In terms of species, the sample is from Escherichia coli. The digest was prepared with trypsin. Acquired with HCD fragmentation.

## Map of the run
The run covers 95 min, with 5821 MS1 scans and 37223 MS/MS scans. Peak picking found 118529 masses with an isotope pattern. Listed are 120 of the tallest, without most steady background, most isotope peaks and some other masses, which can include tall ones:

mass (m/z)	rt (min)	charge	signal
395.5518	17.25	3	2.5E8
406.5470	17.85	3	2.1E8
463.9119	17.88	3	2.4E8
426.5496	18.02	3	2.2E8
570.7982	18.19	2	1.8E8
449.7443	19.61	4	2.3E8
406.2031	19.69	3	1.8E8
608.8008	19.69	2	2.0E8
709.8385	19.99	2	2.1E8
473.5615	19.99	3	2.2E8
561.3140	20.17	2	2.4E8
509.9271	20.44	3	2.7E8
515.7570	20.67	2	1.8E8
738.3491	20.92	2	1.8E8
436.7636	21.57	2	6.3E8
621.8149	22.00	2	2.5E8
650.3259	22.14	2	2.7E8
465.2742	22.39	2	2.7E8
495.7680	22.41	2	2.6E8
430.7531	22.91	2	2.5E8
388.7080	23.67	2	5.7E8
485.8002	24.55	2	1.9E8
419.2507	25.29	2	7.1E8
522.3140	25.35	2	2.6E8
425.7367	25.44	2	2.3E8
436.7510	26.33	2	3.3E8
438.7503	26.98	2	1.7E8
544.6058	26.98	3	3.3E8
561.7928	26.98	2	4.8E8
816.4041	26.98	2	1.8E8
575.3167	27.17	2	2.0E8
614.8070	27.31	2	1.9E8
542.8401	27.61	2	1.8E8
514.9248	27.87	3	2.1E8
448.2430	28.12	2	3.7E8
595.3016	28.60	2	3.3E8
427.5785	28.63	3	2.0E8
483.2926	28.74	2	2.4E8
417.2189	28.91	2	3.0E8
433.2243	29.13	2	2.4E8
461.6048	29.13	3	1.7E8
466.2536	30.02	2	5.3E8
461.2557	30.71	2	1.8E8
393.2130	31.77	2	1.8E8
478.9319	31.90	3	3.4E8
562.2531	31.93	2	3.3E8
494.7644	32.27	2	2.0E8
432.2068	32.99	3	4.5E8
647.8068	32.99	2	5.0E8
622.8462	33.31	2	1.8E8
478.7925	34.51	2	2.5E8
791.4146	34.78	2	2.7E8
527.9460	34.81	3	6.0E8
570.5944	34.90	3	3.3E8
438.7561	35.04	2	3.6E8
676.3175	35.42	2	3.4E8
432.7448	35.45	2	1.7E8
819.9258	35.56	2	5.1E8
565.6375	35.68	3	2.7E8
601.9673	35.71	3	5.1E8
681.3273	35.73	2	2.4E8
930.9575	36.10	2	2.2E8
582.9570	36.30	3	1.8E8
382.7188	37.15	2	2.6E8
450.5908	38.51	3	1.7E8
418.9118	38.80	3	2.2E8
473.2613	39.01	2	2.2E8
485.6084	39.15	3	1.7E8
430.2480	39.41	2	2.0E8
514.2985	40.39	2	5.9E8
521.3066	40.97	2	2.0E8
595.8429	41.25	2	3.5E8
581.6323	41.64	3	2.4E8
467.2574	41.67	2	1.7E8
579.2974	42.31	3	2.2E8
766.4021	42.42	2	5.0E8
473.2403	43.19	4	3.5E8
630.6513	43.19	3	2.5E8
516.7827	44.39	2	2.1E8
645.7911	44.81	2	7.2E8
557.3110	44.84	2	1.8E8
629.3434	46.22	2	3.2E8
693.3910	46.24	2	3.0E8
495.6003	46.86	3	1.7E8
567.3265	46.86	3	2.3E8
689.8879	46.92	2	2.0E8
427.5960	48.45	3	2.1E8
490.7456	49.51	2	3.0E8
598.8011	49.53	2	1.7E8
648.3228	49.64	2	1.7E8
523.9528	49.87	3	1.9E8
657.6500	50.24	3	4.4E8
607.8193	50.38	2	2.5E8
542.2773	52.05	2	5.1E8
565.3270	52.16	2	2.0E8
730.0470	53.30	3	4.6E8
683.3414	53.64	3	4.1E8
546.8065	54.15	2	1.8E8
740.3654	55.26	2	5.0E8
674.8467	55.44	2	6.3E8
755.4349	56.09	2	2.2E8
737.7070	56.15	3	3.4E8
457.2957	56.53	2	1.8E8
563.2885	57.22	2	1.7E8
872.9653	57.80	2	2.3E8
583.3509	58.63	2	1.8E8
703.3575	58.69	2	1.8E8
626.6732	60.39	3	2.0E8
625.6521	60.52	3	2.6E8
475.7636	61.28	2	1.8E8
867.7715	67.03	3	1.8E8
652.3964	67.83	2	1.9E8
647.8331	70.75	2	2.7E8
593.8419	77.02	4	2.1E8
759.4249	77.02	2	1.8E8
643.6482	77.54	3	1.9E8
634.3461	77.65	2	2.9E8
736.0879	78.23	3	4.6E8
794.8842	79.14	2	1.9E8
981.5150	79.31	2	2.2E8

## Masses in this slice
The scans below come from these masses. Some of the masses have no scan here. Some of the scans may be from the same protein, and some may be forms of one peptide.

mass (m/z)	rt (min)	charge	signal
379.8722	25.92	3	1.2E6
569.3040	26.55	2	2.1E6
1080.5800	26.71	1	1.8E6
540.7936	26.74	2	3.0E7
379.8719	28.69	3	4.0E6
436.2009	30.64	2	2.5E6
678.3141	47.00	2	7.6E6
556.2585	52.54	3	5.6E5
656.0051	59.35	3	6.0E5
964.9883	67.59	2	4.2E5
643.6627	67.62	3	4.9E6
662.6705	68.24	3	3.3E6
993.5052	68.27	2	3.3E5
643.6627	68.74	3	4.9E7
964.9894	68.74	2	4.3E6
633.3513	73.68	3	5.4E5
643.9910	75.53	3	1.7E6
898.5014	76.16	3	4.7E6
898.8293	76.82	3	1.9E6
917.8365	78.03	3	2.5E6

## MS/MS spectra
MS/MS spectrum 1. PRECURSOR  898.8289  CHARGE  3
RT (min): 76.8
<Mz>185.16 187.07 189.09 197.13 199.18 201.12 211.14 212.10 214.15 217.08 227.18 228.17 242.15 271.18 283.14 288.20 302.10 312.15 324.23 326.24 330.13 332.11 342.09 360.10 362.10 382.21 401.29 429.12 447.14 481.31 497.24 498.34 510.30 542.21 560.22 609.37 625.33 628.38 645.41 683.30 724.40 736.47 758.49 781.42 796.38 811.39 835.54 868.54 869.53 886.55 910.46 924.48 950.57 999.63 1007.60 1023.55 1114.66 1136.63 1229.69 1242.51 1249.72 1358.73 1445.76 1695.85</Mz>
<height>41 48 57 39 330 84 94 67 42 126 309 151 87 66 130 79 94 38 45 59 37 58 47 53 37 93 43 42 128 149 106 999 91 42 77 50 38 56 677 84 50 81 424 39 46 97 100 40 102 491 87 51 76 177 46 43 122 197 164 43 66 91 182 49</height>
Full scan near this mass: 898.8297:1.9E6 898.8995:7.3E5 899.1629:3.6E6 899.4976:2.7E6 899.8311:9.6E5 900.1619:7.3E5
Fragment annotation: 288.20: y2 +LR, 401.29: y3 +L, 498.34: y4 +P, 645.41: y5 +F, 758.49: y6 +L, 886.55: y7 +Q, 999.63: y8 +I, 1114.66: y9 +D, 1229.69: y10 +D, 1358.73: y11 +E, 1445.76: y12 +S, 227.18: b2 +LI, 326.24: b3 +V, 736.47: b7, 835.54: b8 +V, 950.57: b9 +N[+0.9840], 1136.63: b11 +GE, 1249.72: b12 +L, 1695.85: b16, 271.18: y2-17, 481.31: y4-17, 628.38: y5-17, 869.53: y7-17, 724.40: b14-18^2, 199.18: a2, 187.07: internal GE, 189.09: internal SE-28, 201.12: internal LS, 211.14: internal PL, 212.10: internal PN, 214.15: internal IQ-28, 217.08: internal SE, 228.17: internal VK, 242.15: internal IQ, 283.14: internal PNA, 302.10: internal N[+0.9840]GE, 324.23: internal PLL, 332.11: internal SED, 342.09: internal EDD-18, 360.10: internal EDD, 382.21: internal PNAV, 447.14: internal SEDD, 497.24: internal PNAVN[+0.9840]
Proposed sequence: LIVKPNAVN[+0.9840]GELSEDDIQLFPLLR
Confidence in the match: 99%
From: Glutaredoxin 2 (grxB, P0AC61)

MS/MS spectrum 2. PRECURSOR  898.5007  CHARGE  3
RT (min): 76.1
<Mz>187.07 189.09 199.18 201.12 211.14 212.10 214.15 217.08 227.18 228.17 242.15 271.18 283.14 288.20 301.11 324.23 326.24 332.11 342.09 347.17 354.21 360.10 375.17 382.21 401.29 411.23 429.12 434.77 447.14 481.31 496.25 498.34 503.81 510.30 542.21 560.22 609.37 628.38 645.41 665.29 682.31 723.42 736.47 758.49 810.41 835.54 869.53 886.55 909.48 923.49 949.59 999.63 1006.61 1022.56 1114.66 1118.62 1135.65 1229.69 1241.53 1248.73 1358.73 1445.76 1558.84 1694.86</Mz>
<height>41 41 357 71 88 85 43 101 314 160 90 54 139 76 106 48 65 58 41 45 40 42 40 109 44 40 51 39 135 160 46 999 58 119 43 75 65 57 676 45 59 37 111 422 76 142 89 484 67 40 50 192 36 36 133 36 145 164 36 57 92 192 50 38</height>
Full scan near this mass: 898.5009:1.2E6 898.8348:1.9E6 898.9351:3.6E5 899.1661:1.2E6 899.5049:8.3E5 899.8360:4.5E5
Against scan 1, this peptide measures about 0.98 Da lighter. Shared peaks include that scan's y5, y6, y7, y8, y9, y10, y11 and y12. Shifted by that mass: that scan's b9 to 949.59, b11 to 1135.65, b12 to 1248.73, b16 to 1694.86.
Fragment annotation: 288.20: y2 +LR, 401.29: y3 +L, 498.34: y4 +P, 645.41: y5 +F, 758.49: y6 +L, 886.55: y7 +Q, 999.63: y8 +I, 1114.66: y9 +D, 1229.69: y10 +D, 1358.73: y11 +E, 1445.76: y12 +S, 1558.84: y13 +L, 227.18: b2 +LI, 326.24: b3 +V, 736.47: b7, 835.54: b8 +V, 949.59: b9 +N, 1006.61: b10 +G, 503.81: b10^2, 1135.65: b11 +E, 1248.73: b12 +L, 1694.86: b16, 271.18: y2-17, 481.31: y4-17, 628.38: y5-17, 869.53: y7-17, 1118.62: b11-17, 199.18: a2, 187.07: internal GE, 189.09: internal SE-28, 201.12: internal LS, 211.14: internal PL, 212.10: internal PN, 214.15: internal IQ-28, 217.08: internal SE, 228.17: internal VK, 242.15: internal IQ, 283.14: internal PNA, 301.11: internal NGE, 324.23: internal PLL, 332.11: internal SED, 342.09: internal EDD-18, 360.10: internal EDD, 382.21: internal PNAV, 411.23: internal KPNA, 447.14: internal SEDD, 496.25: internal PNAVN
Proposed sequence: LIVKPNAVNGELSEDDIQLFPLLR
Confidence in the match: 99%
From: Glutaredoxin 2 (grxB, P0AC61)

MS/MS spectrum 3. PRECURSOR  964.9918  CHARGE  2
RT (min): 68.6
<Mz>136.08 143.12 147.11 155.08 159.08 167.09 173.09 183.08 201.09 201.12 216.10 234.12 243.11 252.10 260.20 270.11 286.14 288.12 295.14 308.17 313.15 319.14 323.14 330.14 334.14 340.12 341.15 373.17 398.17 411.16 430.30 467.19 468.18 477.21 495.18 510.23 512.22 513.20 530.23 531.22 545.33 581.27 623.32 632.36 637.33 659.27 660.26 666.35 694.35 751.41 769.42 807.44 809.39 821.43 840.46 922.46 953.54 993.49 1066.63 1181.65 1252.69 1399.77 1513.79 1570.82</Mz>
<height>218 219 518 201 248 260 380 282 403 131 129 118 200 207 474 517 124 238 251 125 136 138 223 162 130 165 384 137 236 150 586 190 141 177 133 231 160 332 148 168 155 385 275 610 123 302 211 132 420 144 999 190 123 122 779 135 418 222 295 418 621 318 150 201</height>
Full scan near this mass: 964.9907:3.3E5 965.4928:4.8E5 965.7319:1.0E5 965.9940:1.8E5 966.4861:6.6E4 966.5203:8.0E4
Fragment annotation: 147.11: y1 +K, 260.20: y2 +I, 430.30: y4 +GL, 545.33: y5 +D, 632.36: y6 +S, 769.42: y7 +H, 840.46: y8 +A, 953.54: y9 +L, 1066.63: y10 +L, 1181.65: y11 +D, 1252.69: y12 +A, 1399.77: y13 +F, 1513.79: y14 +N, 1570.82: y15 +G, 821.43: y16^2 +A, 201.09: b2 +EA, 288.12: b3 +S, 751.41: y7-18, 183.08: b2-18, 270.11: b3-18, 341.15: b4-18, 398.17: b5-18, 513.20: b6-17, 659.27: b7-18, 660.26: b7-17, 173.09: a2, 159.08: internal AS, 216.10: internal SAG, 243.11: internal AGN, 286.14: internal DGL, 319.14: internal GNF, 330.14: internal SAGN, 334.14: internal FAD, 373.17: internal SDGL, 411.16: internal AHSD
Proposed sequence: EASAGNFADLLAHSDGLIK
Confidence in the match: 99%
From: Glutaredoxin 2 (grxB, P0AC61)

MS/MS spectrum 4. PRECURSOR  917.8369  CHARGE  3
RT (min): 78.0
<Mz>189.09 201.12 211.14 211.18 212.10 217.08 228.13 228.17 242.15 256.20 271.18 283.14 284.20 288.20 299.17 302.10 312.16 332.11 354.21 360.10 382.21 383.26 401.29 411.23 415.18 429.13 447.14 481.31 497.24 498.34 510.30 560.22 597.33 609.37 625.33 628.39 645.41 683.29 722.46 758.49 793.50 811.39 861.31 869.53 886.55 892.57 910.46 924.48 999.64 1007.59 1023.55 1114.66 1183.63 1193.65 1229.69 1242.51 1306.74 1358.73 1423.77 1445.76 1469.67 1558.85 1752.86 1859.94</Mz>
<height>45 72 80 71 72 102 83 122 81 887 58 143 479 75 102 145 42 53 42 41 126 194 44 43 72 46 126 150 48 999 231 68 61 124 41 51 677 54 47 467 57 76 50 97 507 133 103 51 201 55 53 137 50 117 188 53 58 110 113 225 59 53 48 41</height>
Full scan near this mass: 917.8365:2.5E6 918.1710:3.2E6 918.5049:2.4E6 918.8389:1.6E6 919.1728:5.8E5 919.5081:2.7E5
Relative to scan 2, the neutral mass is about 58.01 Da heavier. The peaks in common include that scan's y6, y7, y8, y9, y10, y11, y12 and y13. Moved by the same mass: that scan's b9 to 1007.59, b11 to 1193.65, b12 to 1306.74, b16 to 1752.86.
Fragment annotation: 288.20: y2 +LR, 401.29: y3 +L, 498.34: y4 +P, 645.41: y5 +F, 758.49: y6 +L, 886.55: y7 +Q, 999.64: y8 +I, 1114.66: y9 +D, 1229.69: y10 +D, 1358.73: y11 +E, 1445.76: y12 +S, 1558.85: y13 +L, 1007.59: b9, 1193.65: b11 +GE, 597.33: b11^2, 1306.74: b12 +L, 1752.86: b16, 271.18: y2-17, 481.31: y4-17, 628.39: y5-17, 869.53: y7-17, 924.48: b17-18^2, 189.09: internal SE-28, 201.12: internal LS, 211.14: internal PL, 212.10: internal PN, 217.08: internal SE, 242.15: internal IQ, 283.14: internal PNA, 332.11: internal SED, 360.10: internal EDD, 382.21: internal PNAV, 447.14: internal SEDD
Proposed sequence: LIVK[+58.0055]PNAVNGELSEDDIQLFPLLR
Confidence in the match: 65%
From: Glutaredoxin 2 (grxB, P0AC61), if the peptide is right

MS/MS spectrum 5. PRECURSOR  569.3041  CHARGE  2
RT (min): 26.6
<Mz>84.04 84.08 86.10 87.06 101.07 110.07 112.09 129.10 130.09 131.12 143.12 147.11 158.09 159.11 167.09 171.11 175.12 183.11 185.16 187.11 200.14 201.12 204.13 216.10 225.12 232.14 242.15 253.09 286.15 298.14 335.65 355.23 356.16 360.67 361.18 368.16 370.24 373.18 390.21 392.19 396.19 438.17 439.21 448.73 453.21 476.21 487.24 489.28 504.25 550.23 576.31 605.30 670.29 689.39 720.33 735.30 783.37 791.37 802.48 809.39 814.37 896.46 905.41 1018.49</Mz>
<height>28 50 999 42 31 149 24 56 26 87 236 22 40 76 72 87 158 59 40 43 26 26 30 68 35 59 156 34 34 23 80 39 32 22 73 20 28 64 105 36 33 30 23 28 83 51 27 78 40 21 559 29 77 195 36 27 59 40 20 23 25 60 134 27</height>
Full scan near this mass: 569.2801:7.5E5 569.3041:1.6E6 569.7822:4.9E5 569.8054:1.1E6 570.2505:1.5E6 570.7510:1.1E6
Fragment annotation: 175.12: y1 +R, 232.14: y2 +G, 361.18: y3 +E, 476.21: y4 +D, 670.29: y5 +H[+57.0215], 335.65: y5^2, 783.37: y6 +L, 392.19: y6^2, 896.46: y7 +L, 448.73: y7^2, 242.15: b2 +LQ, 355.23: b3 +L, 158.09: y1-17, 504.25: y8-17^2, 225.12: b2-17, 84.04: immonium E-18, 86.10: immonium L/I, 101.07: immonium Q, 110.07: immonium H, 112.09: immonium R-17
Proposed sequence: LQLLH[+57.0215]DEGR
Confidence in the match: 75%
From: Protein YciI (yciI, P0AB55), if the peptide is right

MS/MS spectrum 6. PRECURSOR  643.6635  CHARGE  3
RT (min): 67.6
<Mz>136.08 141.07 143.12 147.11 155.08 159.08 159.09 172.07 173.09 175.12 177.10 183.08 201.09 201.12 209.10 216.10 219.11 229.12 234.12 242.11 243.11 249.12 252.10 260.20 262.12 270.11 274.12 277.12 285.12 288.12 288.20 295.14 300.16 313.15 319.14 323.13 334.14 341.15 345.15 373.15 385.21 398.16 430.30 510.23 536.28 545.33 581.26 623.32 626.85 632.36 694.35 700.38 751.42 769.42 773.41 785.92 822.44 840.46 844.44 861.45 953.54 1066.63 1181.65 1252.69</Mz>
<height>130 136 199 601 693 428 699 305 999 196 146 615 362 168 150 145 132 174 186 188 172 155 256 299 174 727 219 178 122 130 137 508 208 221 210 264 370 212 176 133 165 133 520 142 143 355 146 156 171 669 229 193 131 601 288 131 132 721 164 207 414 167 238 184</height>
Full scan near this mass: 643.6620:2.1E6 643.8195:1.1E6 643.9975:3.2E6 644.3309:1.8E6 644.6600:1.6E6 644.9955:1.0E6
The same neutral mass as scan 3, in a different charge state. The peaks in common include scan 3's y4, y5, y6, y7, y8, y9, y11 and y12.
Fragment annotation: 147.11: y1 +K, 260.20: y2 +I, 430.30: y4 +GL, 545.33: y5 +D, 632.36: y6 +S, 769.42: y7 +H, 385.21: y7^2, 840.46: y8 +A, 953.54: y9 +L, 1181.65: y11 +DL, 1252.69: y12 +A, 626.85: y12^2, 700.38: y13^2 +F, 785.92: y15^2 +GN, 201.09: b2 +EA, 288.12: b3 +S, 751.42: y7-18, 822.44: y8-18, 183.08: b2-18, 270.11: b3-18, 341.15: b4-18, 398.16: b5-18, 173.09: a2, 141.07: internal AS-18, 159.08: internal AS, 172.07: internal GN, 201.12: internal DL-28, 209.10: internal AH, 216.10: internal SAG, 219.11: internal FA, 229.12: internal DL, 234.12: internal NF-28, 243.11: internal AGN, 262.12: internal NF, 300.16: internal ADL, 319.14: internal GNF, 334.14: internal FAD
Proposed sequence: EASAGNFADLLAHSDGLIK
Confidence in the match: 99%
From: Glutaredoxin 2 (grxB, P0AC61)

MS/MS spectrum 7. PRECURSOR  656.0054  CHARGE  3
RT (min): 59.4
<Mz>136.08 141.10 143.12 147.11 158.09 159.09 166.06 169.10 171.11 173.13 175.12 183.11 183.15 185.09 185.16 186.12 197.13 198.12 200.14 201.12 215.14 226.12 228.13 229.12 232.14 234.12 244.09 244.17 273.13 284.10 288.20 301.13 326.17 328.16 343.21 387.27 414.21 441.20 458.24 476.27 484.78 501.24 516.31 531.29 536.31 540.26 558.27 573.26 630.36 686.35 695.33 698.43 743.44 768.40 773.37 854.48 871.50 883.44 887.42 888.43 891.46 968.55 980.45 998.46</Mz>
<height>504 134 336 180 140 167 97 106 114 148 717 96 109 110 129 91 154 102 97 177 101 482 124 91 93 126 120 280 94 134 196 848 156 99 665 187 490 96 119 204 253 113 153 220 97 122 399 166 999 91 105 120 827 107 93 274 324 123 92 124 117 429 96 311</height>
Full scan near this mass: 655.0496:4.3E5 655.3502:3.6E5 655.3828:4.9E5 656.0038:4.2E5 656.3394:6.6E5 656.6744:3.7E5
Fragment annotation: 175.12: y1 +R, 288.20: y2 +L, 387.27: y3 +V, 516.31: y4 +E, 630.36: y5 +N, 743.44: y6 +I, 871.50: y7 +Q, 968.55: y8 +P, 484.78: y8^2, 301.13: b2 +YH, 414.21: b3 +I, 501.24: b4 +S, 558.27: b5 +G, 328.16: b6^2 +P, 768.40: b7 +L, 883.44: b8 +D, 998.46: b9 +D, 158.09: y1-17, 854.48: y7-17, 476.27: y8-17^2, 540.26: b5-18, 980.45: b9-18, 273.13: a2, 173.13: internal IS-28, 183.11: internal IS-18, 198.12: internal PQ-28, 200.14: internal IN-28, 201.12: internal IS, 226.12: internal PQ, 228.13: internal IN, 244.09: internal NE, 326.17: internal PLD, 441.20: internal PLDD, 136.08: immonium Y
Proposed sequence: YHISGPLDDPQINEVLR
Confidence in the match: 99%
From: Intermembrane phospholipid transporter YhdP (yhdP, P46474)

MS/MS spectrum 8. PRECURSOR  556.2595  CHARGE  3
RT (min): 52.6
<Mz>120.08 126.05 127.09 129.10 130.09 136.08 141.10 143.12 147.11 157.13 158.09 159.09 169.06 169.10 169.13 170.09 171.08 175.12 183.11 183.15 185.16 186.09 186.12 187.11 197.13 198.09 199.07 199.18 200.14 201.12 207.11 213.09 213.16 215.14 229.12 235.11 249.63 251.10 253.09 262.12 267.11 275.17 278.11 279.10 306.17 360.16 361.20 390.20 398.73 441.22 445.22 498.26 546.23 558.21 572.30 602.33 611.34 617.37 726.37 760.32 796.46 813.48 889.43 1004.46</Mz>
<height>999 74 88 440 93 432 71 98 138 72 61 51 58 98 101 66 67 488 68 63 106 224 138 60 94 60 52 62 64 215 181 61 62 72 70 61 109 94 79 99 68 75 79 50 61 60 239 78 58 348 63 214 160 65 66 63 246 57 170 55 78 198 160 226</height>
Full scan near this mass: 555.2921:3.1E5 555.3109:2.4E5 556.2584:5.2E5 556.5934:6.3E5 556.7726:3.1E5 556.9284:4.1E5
Fragment annotation: 175.12: y1 +R, 361.20: y2 +W, 498.26: y3 +H, 249.63: y3^2, 611.34: y4 +L, 306.17: y4^2, 726.37: y5 +D, 889.43: y6 +Y, 445.22: y6^2, 1004.46: y7 +D, 158.09: y1-17, 198.09: b2-18, 199.07: b2-17, 546.23: b5-18, 760.32: b7-18, 201.12: internal DL-28, 207.11: internal SF-28, 229.12: internal DL, 235.11: internal SF, 251.10: internal DY-28, 262.12: internal FN, 279.10: internal DY, 120.08: immonium F, 136.08: immonium Y, 159.09: immonium W
Proposed sequence: QSSFNVDYDLHWR
Confidence in the match: 99%
From: Intermembrane phospholipid transporter YhdP (yhdP, P46474)

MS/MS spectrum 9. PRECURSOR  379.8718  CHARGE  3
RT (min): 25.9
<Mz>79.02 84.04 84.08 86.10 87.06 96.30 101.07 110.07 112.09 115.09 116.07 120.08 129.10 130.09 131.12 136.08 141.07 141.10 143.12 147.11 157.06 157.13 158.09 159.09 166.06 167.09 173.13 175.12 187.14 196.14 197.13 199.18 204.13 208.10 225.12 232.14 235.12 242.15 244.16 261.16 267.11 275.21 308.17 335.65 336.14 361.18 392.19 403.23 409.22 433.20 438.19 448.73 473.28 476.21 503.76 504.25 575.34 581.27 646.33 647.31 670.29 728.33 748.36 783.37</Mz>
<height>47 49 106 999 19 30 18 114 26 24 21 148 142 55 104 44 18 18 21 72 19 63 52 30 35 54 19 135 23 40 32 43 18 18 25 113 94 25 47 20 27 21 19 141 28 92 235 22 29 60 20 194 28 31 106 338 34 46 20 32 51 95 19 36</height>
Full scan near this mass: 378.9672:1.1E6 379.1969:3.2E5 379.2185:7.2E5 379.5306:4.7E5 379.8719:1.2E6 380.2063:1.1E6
Fragment annotation: 175.12: y1 +R, 232.14: y2 +G, 361.18: y3 +E, 476.21: y4 +D, 670.29: y5 +H[+57.0215], 335.65: y5^2, 783.37: y6 +L, 392.19: y6^2, 448.73: y7^2 +L, 242.15: b2 +LQ, 158.09: y1-17, 503.76: y8-18^2, 504.25: y8-17^2, 225.12: b2-17, 308.17: internal LH[+57.0215], 84.04: immonium E-18, 86.10: immonium L/I, 101.07: immonium Q, 110.07: immonium H, 112.09: immonium R-17
Proposed sequence: LQLLH[+57.0215]DEGR
Confidence in the match: 75%
From: Protein YciI (yciI, P0AB55), if the peptide is right

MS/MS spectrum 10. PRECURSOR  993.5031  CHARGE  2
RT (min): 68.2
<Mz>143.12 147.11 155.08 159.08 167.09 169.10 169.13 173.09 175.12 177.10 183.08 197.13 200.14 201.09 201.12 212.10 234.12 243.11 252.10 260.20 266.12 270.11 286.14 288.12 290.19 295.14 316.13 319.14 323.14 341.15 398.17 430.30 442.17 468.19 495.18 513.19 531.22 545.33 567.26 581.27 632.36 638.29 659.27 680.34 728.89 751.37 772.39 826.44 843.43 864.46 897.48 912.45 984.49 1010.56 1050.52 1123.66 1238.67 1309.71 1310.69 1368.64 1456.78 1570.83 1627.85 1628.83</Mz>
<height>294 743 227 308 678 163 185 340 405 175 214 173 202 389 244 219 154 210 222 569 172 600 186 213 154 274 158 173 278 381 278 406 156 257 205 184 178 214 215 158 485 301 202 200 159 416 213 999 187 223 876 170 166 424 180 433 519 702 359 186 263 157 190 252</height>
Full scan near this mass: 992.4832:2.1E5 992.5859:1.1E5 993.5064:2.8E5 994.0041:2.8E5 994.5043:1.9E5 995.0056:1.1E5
Relative to scan 3, the neutral mass is about 57.02 Da heavier. Shared peaks include that scan's b2, b3, y1, y2, y4, y5 and y6. Moved by the same mass: that scan's y7 to 826.44, y8 to 897.48, y9 to 1010.56, y10 to 1123.66, y11 to 1238.67.
Fragment annotation: 147.11: y1 +K, 260.20: y2 +I, 430.30: y4 +GL, 545.33: y5 +D, 632.36: y6 +S, 826.44: y7 +H[+57.0215], 897.48: y8 +A, 1010.56: y9 +L, 1123.66: y10 +L, 1238.67: y11 +D, 1309.71: y12 +A, 1456.78: y13 +F, 728.89: y13^2, 1570.83: y14 +N, 1627.85: y15 +G, 201.09: b2 +EA, 288.12: b3 +S, 183.08: b2-18, 270.11: b3-18, 341.15: b4-18, 398.17: b5-18, 513.19: b6-17, 659.27: b7-18, 173.09: a2, 984.49: parent-18^2, 159.08: internal AS, 243.11: internal AGN, 266.12: internal AH[+57.0215], 286.14: internal DGL, 319.14: internal GNF, 468.19: internal AH[+57.0215]SD
Proposed sequence: EASAGNFADLLAH[+57.0215]SDGLIK
Confidence in the match: 90%
From: Glutaredoxin 2 (grxB, P0AC61)

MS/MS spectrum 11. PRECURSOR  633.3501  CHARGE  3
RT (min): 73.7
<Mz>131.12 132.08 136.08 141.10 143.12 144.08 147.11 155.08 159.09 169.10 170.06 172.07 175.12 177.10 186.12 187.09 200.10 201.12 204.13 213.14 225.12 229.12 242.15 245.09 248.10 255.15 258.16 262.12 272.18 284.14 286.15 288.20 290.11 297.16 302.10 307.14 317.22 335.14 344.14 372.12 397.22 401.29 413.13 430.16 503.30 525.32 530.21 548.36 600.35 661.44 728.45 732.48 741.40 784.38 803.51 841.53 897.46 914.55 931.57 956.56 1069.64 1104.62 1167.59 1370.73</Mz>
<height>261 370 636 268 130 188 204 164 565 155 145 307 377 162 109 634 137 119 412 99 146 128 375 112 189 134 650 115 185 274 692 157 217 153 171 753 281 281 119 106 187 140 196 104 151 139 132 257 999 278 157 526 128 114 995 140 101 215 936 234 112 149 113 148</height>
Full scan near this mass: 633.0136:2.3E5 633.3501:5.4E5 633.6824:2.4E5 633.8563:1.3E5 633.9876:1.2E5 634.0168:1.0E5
Fragment annotation: 147.11: y1 +K, 204.13: y2 +G, 317.22: y3 +L, 503.30: y4 +W, 600.35: y5 +P, 728.45: y6 +K, 841.53: y7 +L, 956.56: y8 +D, 1069.64: y9 +I, 1370.73: y12 +ADD, 286.15: b2 +VW, 186.12: y2-18, 741.40: y13-17^2, 258.16: a2, 302.10: internal ADD, 344.14: internal DDI, 397.22: internal PWL, 430.16: internal QADD, 525.32: internal LKPW, 159.09: immonium W
Proposed sequence: VWLQADDIDLKPWLGK with an M+1 precursor
Confidence in the match: 90%
From: Intermembrane phospholipid transporter YhdP (yhdP, P46474)

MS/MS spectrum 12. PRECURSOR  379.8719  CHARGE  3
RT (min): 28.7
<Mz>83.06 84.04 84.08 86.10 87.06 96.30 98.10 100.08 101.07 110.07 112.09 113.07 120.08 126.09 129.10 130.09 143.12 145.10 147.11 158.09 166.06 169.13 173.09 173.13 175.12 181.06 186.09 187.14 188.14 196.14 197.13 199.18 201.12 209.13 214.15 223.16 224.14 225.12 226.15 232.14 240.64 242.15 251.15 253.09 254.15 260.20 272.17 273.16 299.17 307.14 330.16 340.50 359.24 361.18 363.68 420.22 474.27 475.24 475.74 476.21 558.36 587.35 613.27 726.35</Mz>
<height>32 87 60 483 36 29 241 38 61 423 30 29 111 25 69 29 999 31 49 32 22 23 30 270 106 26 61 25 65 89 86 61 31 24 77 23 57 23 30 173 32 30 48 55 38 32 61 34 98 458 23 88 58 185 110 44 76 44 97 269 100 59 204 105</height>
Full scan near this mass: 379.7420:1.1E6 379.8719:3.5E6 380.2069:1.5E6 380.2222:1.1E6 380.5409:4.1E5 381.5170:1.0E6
Fragment annotation: 175.12: y1 +R, 232.14: y2 +G, 361.18: y3 +E, 476.21: y4 +D, 613.27: y5 +H, 307.14: y5^2, 726.35: y6 +L, 363.68: y6^2, 420.22: y7^2 +L, 299.17: b2 +[+57.0215]-LQ, 158.09: y1-17, 475.24: y8-18^2, 475.74: y8-17^2, 143.12: a1, 214.15: internal QL-28, 223.16: internal LH-28, 242.15: internal QL, 251.15: internal LH, 253.09: internal HD, 84.04: immonium E-18, 86.10: immonium L/I, 101.07: immonium Q, 110.07: immonium H, 112.09: immonium R-17
Proposed sequence: [+57.0215]-LQLLHDEGR
Confidence in the match: 75%
From: Protein YciI (yciI, P0AB55), if the peptide is right

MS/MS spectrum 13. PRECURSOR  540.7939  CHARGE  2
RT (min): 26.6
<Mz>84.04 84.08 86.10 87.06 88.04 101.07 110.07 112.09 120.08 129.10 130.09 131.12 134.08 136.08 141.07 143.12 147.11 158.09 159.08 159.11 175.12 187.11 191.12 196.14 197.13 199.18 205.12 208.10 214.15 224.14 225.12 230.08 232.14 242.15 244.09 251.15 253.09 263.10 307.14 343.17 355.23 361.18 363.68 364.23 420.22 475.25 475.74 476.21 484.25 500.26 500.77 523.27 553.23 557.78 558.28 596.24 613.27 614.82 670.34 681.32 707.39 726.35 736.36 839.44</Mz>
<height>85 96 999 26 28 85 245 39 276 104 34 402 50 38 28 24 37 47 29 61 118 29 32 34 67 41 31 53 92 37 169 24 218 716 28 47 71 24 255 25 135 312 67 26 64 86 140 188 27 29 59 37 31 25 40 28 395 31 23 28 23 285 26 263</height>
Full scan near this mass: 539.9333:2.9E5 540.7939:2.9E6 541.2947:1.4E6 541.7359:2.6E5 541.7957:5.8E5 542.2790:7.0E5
Fragment annotation: 175.12: y1 +R, 232.14: y2 +G, 361.18: y3 +E, 476.21: y4 +D, 613.27: y5 +H, 307.14: y5^2, 726.35: y6 +L, 363.68: y6^2, 839.44: y7 +L, 420.22: y7^2, 484.25: y8^2 +Q, 242.15: b2 +LQ, 355.23: b3 +L, 158.09: y1-17, 343.17: y3-18, 596.24: y5-17, 475.25: y8-18^2, 475.74: y8-17^2, 224.14: b2-18, 225.12: b2-17, 214.15: a2, 251.15: internal LH, 253.09: internal HD, 364.23: internal LLH, 84.04: immonium E-18, 86.10: immonium L/I, 88.04: immonium D, 101.07: immonium Q, 110.07: immonium H, 112.09: immonium R-17
Proposed sequence: LQLLHDEGR
Confidence in the match: 99%
From: Protein YciI (yciI, P0AB55)

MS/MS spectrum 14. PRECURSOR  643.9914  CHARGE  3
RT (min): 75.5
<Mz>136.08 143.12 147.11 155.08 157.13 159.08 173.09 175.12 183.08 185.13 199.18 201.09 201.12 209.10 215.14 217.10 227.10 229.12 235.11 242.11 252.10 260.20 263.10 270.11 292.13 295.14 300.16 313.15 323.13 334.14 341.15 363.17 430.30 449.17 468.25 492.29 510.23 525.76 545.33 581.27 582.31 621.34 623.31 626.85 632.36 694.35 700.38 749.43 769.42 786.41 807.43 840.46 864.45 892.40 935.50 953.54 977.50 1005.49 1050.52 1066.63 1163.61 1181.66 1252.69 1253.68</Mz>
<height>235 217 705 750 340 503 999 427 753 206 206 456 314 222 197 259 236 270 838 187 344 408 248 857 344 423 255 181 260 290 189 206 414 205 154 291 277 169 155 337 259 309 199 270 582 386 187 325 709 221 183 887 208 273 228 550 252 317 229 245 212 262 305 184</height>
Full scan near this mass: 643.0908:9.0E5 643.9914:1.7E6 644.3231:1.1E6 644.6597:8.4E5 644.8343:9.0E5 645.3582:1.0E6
Against scan 3, this peptide measures about 0.98 Da heavier. The peaks in common include that scan's y5, y6, y7, y8, y9, y10, y11 and y12.
Fragment annotation: 147.11: y1 +K, 260.20: y2 +I, 430.30: y4 +GL, 545.33: y5 +D, 632.36: y6 +S, 769.42: y7 +H, 840.46: y8 +A, 953.54: y9 +L, 1066.63: y10 +L, 1181.66: y11 +D, 1252.69: y12 +A, 626.85: y12^2, 700.38: y13^2 +F, 786.41: y15^2 +GN[+0.9840], 201.09: b2 +EA, 183.08: b2-18, 270.11: b3-18, 341.15: b4-18, 173.09: a2, 157.13: internal LA-28, 159.08: internal AS, 185.13: internal LA, 201.12: internal DL-28, 209.10: internal AH, 229.12: internal DL, 235.11: internal N[+0.9840]F-28, 263.10: internal N[+0.9840]F, 300.16: internal ADL, 334.14: internal N[+0.9840]FA, 449.17: internal N[+0.9840]FAD
Proposed sequence: EASAGN[+0.9840]FADLLAHSDGLIK
Confidence in the match: 95%
From: Glutaredoxin 2 (grxB, P0AC61)

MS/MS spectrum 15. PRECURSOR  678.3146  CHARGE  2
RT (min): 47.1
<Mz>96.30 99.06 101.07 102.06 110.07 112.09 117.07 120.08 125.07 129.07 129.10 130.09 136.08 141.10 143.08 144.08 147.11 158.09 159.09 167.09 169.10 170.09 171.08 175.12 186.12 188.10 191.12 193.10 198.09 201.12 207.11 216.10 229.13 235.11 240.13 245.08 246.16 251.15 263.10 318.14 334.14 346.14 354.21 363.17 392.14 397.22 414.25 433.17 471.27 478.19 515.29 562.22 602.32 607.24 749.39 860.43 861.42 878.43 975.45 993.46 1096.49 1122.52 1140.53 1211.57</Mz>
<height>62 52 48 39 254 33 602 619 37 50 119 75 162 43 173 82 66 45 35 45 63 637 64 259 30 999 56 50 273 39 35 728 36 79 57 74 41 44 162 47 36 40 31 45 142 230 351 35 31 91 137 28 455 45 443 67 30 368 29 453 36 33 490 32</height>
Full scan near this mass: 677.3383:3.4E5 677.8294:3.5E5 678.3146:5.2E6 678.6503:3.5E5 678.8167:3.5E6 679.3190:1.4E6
Fragment annotation: 175.12: y1 +R, 246.16: y2 +A, 414.25: y4 +PA, 515.29: y5 +T, 602.32: y6 +S, 749.39: y7 +F, 878.43: y8 +E, 993.46: y9 +D, 1140.53: y10 +F, 1211.57: y11 +A, 216.10: b2 +[+57.0215]-SA, 363.17: b3 +F, 478.19: b4 +D, 607.24: b5 +E, 158.09: y1-17, 229.13: y2-17, 397.22: y4-17, 860.43: y8-18, 975.45: y9-18, 1122.52: y10-18, 198.09: b2-18, 117.07: a1, 188.10: a2, 141.10: internal PA-28, 143.08: internal AA, 169.10: internal PA, 207.11: internal FS-28, 235.11: internal FS, 240.13: internal PAA, 245.08: internal DE, 263.10: internal FD, 334.14: internal AFD, 392.14: internal FDE, 102.06: immonium E, 112.09: immonium R-17, 120.08: immonium F
Proposed sequence: [+57.0215]-SAFDEFSTPAAR
Confidence in the match: 85%
From: Glutaredoxin 2 (grxB, P0AC61)

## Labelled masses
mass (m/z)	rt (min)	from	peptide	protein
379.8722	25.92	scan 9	LQLLH[+57.0215]DEGR (uncertain)	yciI, if the peptide is right
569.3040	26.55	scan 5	LQLLH[+57.0215]DEGR (uncertain)	yciI, if the peptide is right
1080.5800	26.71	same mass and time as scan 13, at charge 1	LQLLHDEGR	yciI
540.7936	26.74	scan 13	LQLLHDEGR	yciI
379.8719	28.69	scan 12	[+57.0215]-LQLLHDEGR (uncertain)	yciI, if the peptide is right
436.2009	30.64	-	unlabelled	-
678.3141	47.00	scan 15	[+57.0215]-SAFDEFSTPAAR	grxB
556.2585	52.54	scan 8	QSSFNVDYDLHWR	yhdP
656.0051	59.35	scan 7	YHISGPLDDPQINEVLR	yhdP
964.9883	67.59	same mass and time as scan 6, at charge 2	EASAGNFADLLAHSDGLIK	grxB
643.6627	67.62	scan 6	EASAGNFADLLAHSDGLIK	grxB
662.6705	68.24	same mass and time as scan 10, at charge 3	EASAGNFADLLAH[+57.0215]SDGLIK	grxB
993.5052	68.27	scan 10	EASAGNFADLLAH[+57.0215]SDGLIK	grxB
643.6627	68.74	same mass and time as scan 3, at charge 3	EASAGNFADLLAHSDGLIK	grxB
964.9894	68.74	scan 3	EASAGNFADLLAHSDGLIK	grxB
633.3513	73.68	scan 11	VWLQADDIDLKPWLGK with an M+1 precursor	yhdP
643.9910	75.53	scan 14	EASAGN[+0.9840]FADLLAHSDGLIK	grxB
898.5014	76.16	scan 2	LIVKPNAVNGELSEDDIQLFPLLR	grxB
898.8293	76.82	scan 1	LIVKPNAVN[+0.9840]GELSEDDIQLFPLLR	grxB
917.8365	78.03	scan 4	LIVK[+58.0055]PNAVNGELSEDDIQLFPLLR (uncertain)	grxB, if the peptide is right

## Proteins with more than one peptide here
- Scans 1, 2, 3, 6, 10, 14 and 15: 3 peptides of Glutaredoxin 2 (grxB, P0AC61). These scans cover residues 108-119, 127-145 and 157-180 of its 215 residues. Scan 4 may belong here too.
- Scans 7, 8 and 11: 3 peptides of Intermembrane phospholipid transporter YhdP (yhdP, P46474). These scans cover residues 215-230, 1078-1090 and 1242-1258 of its 1266 residues.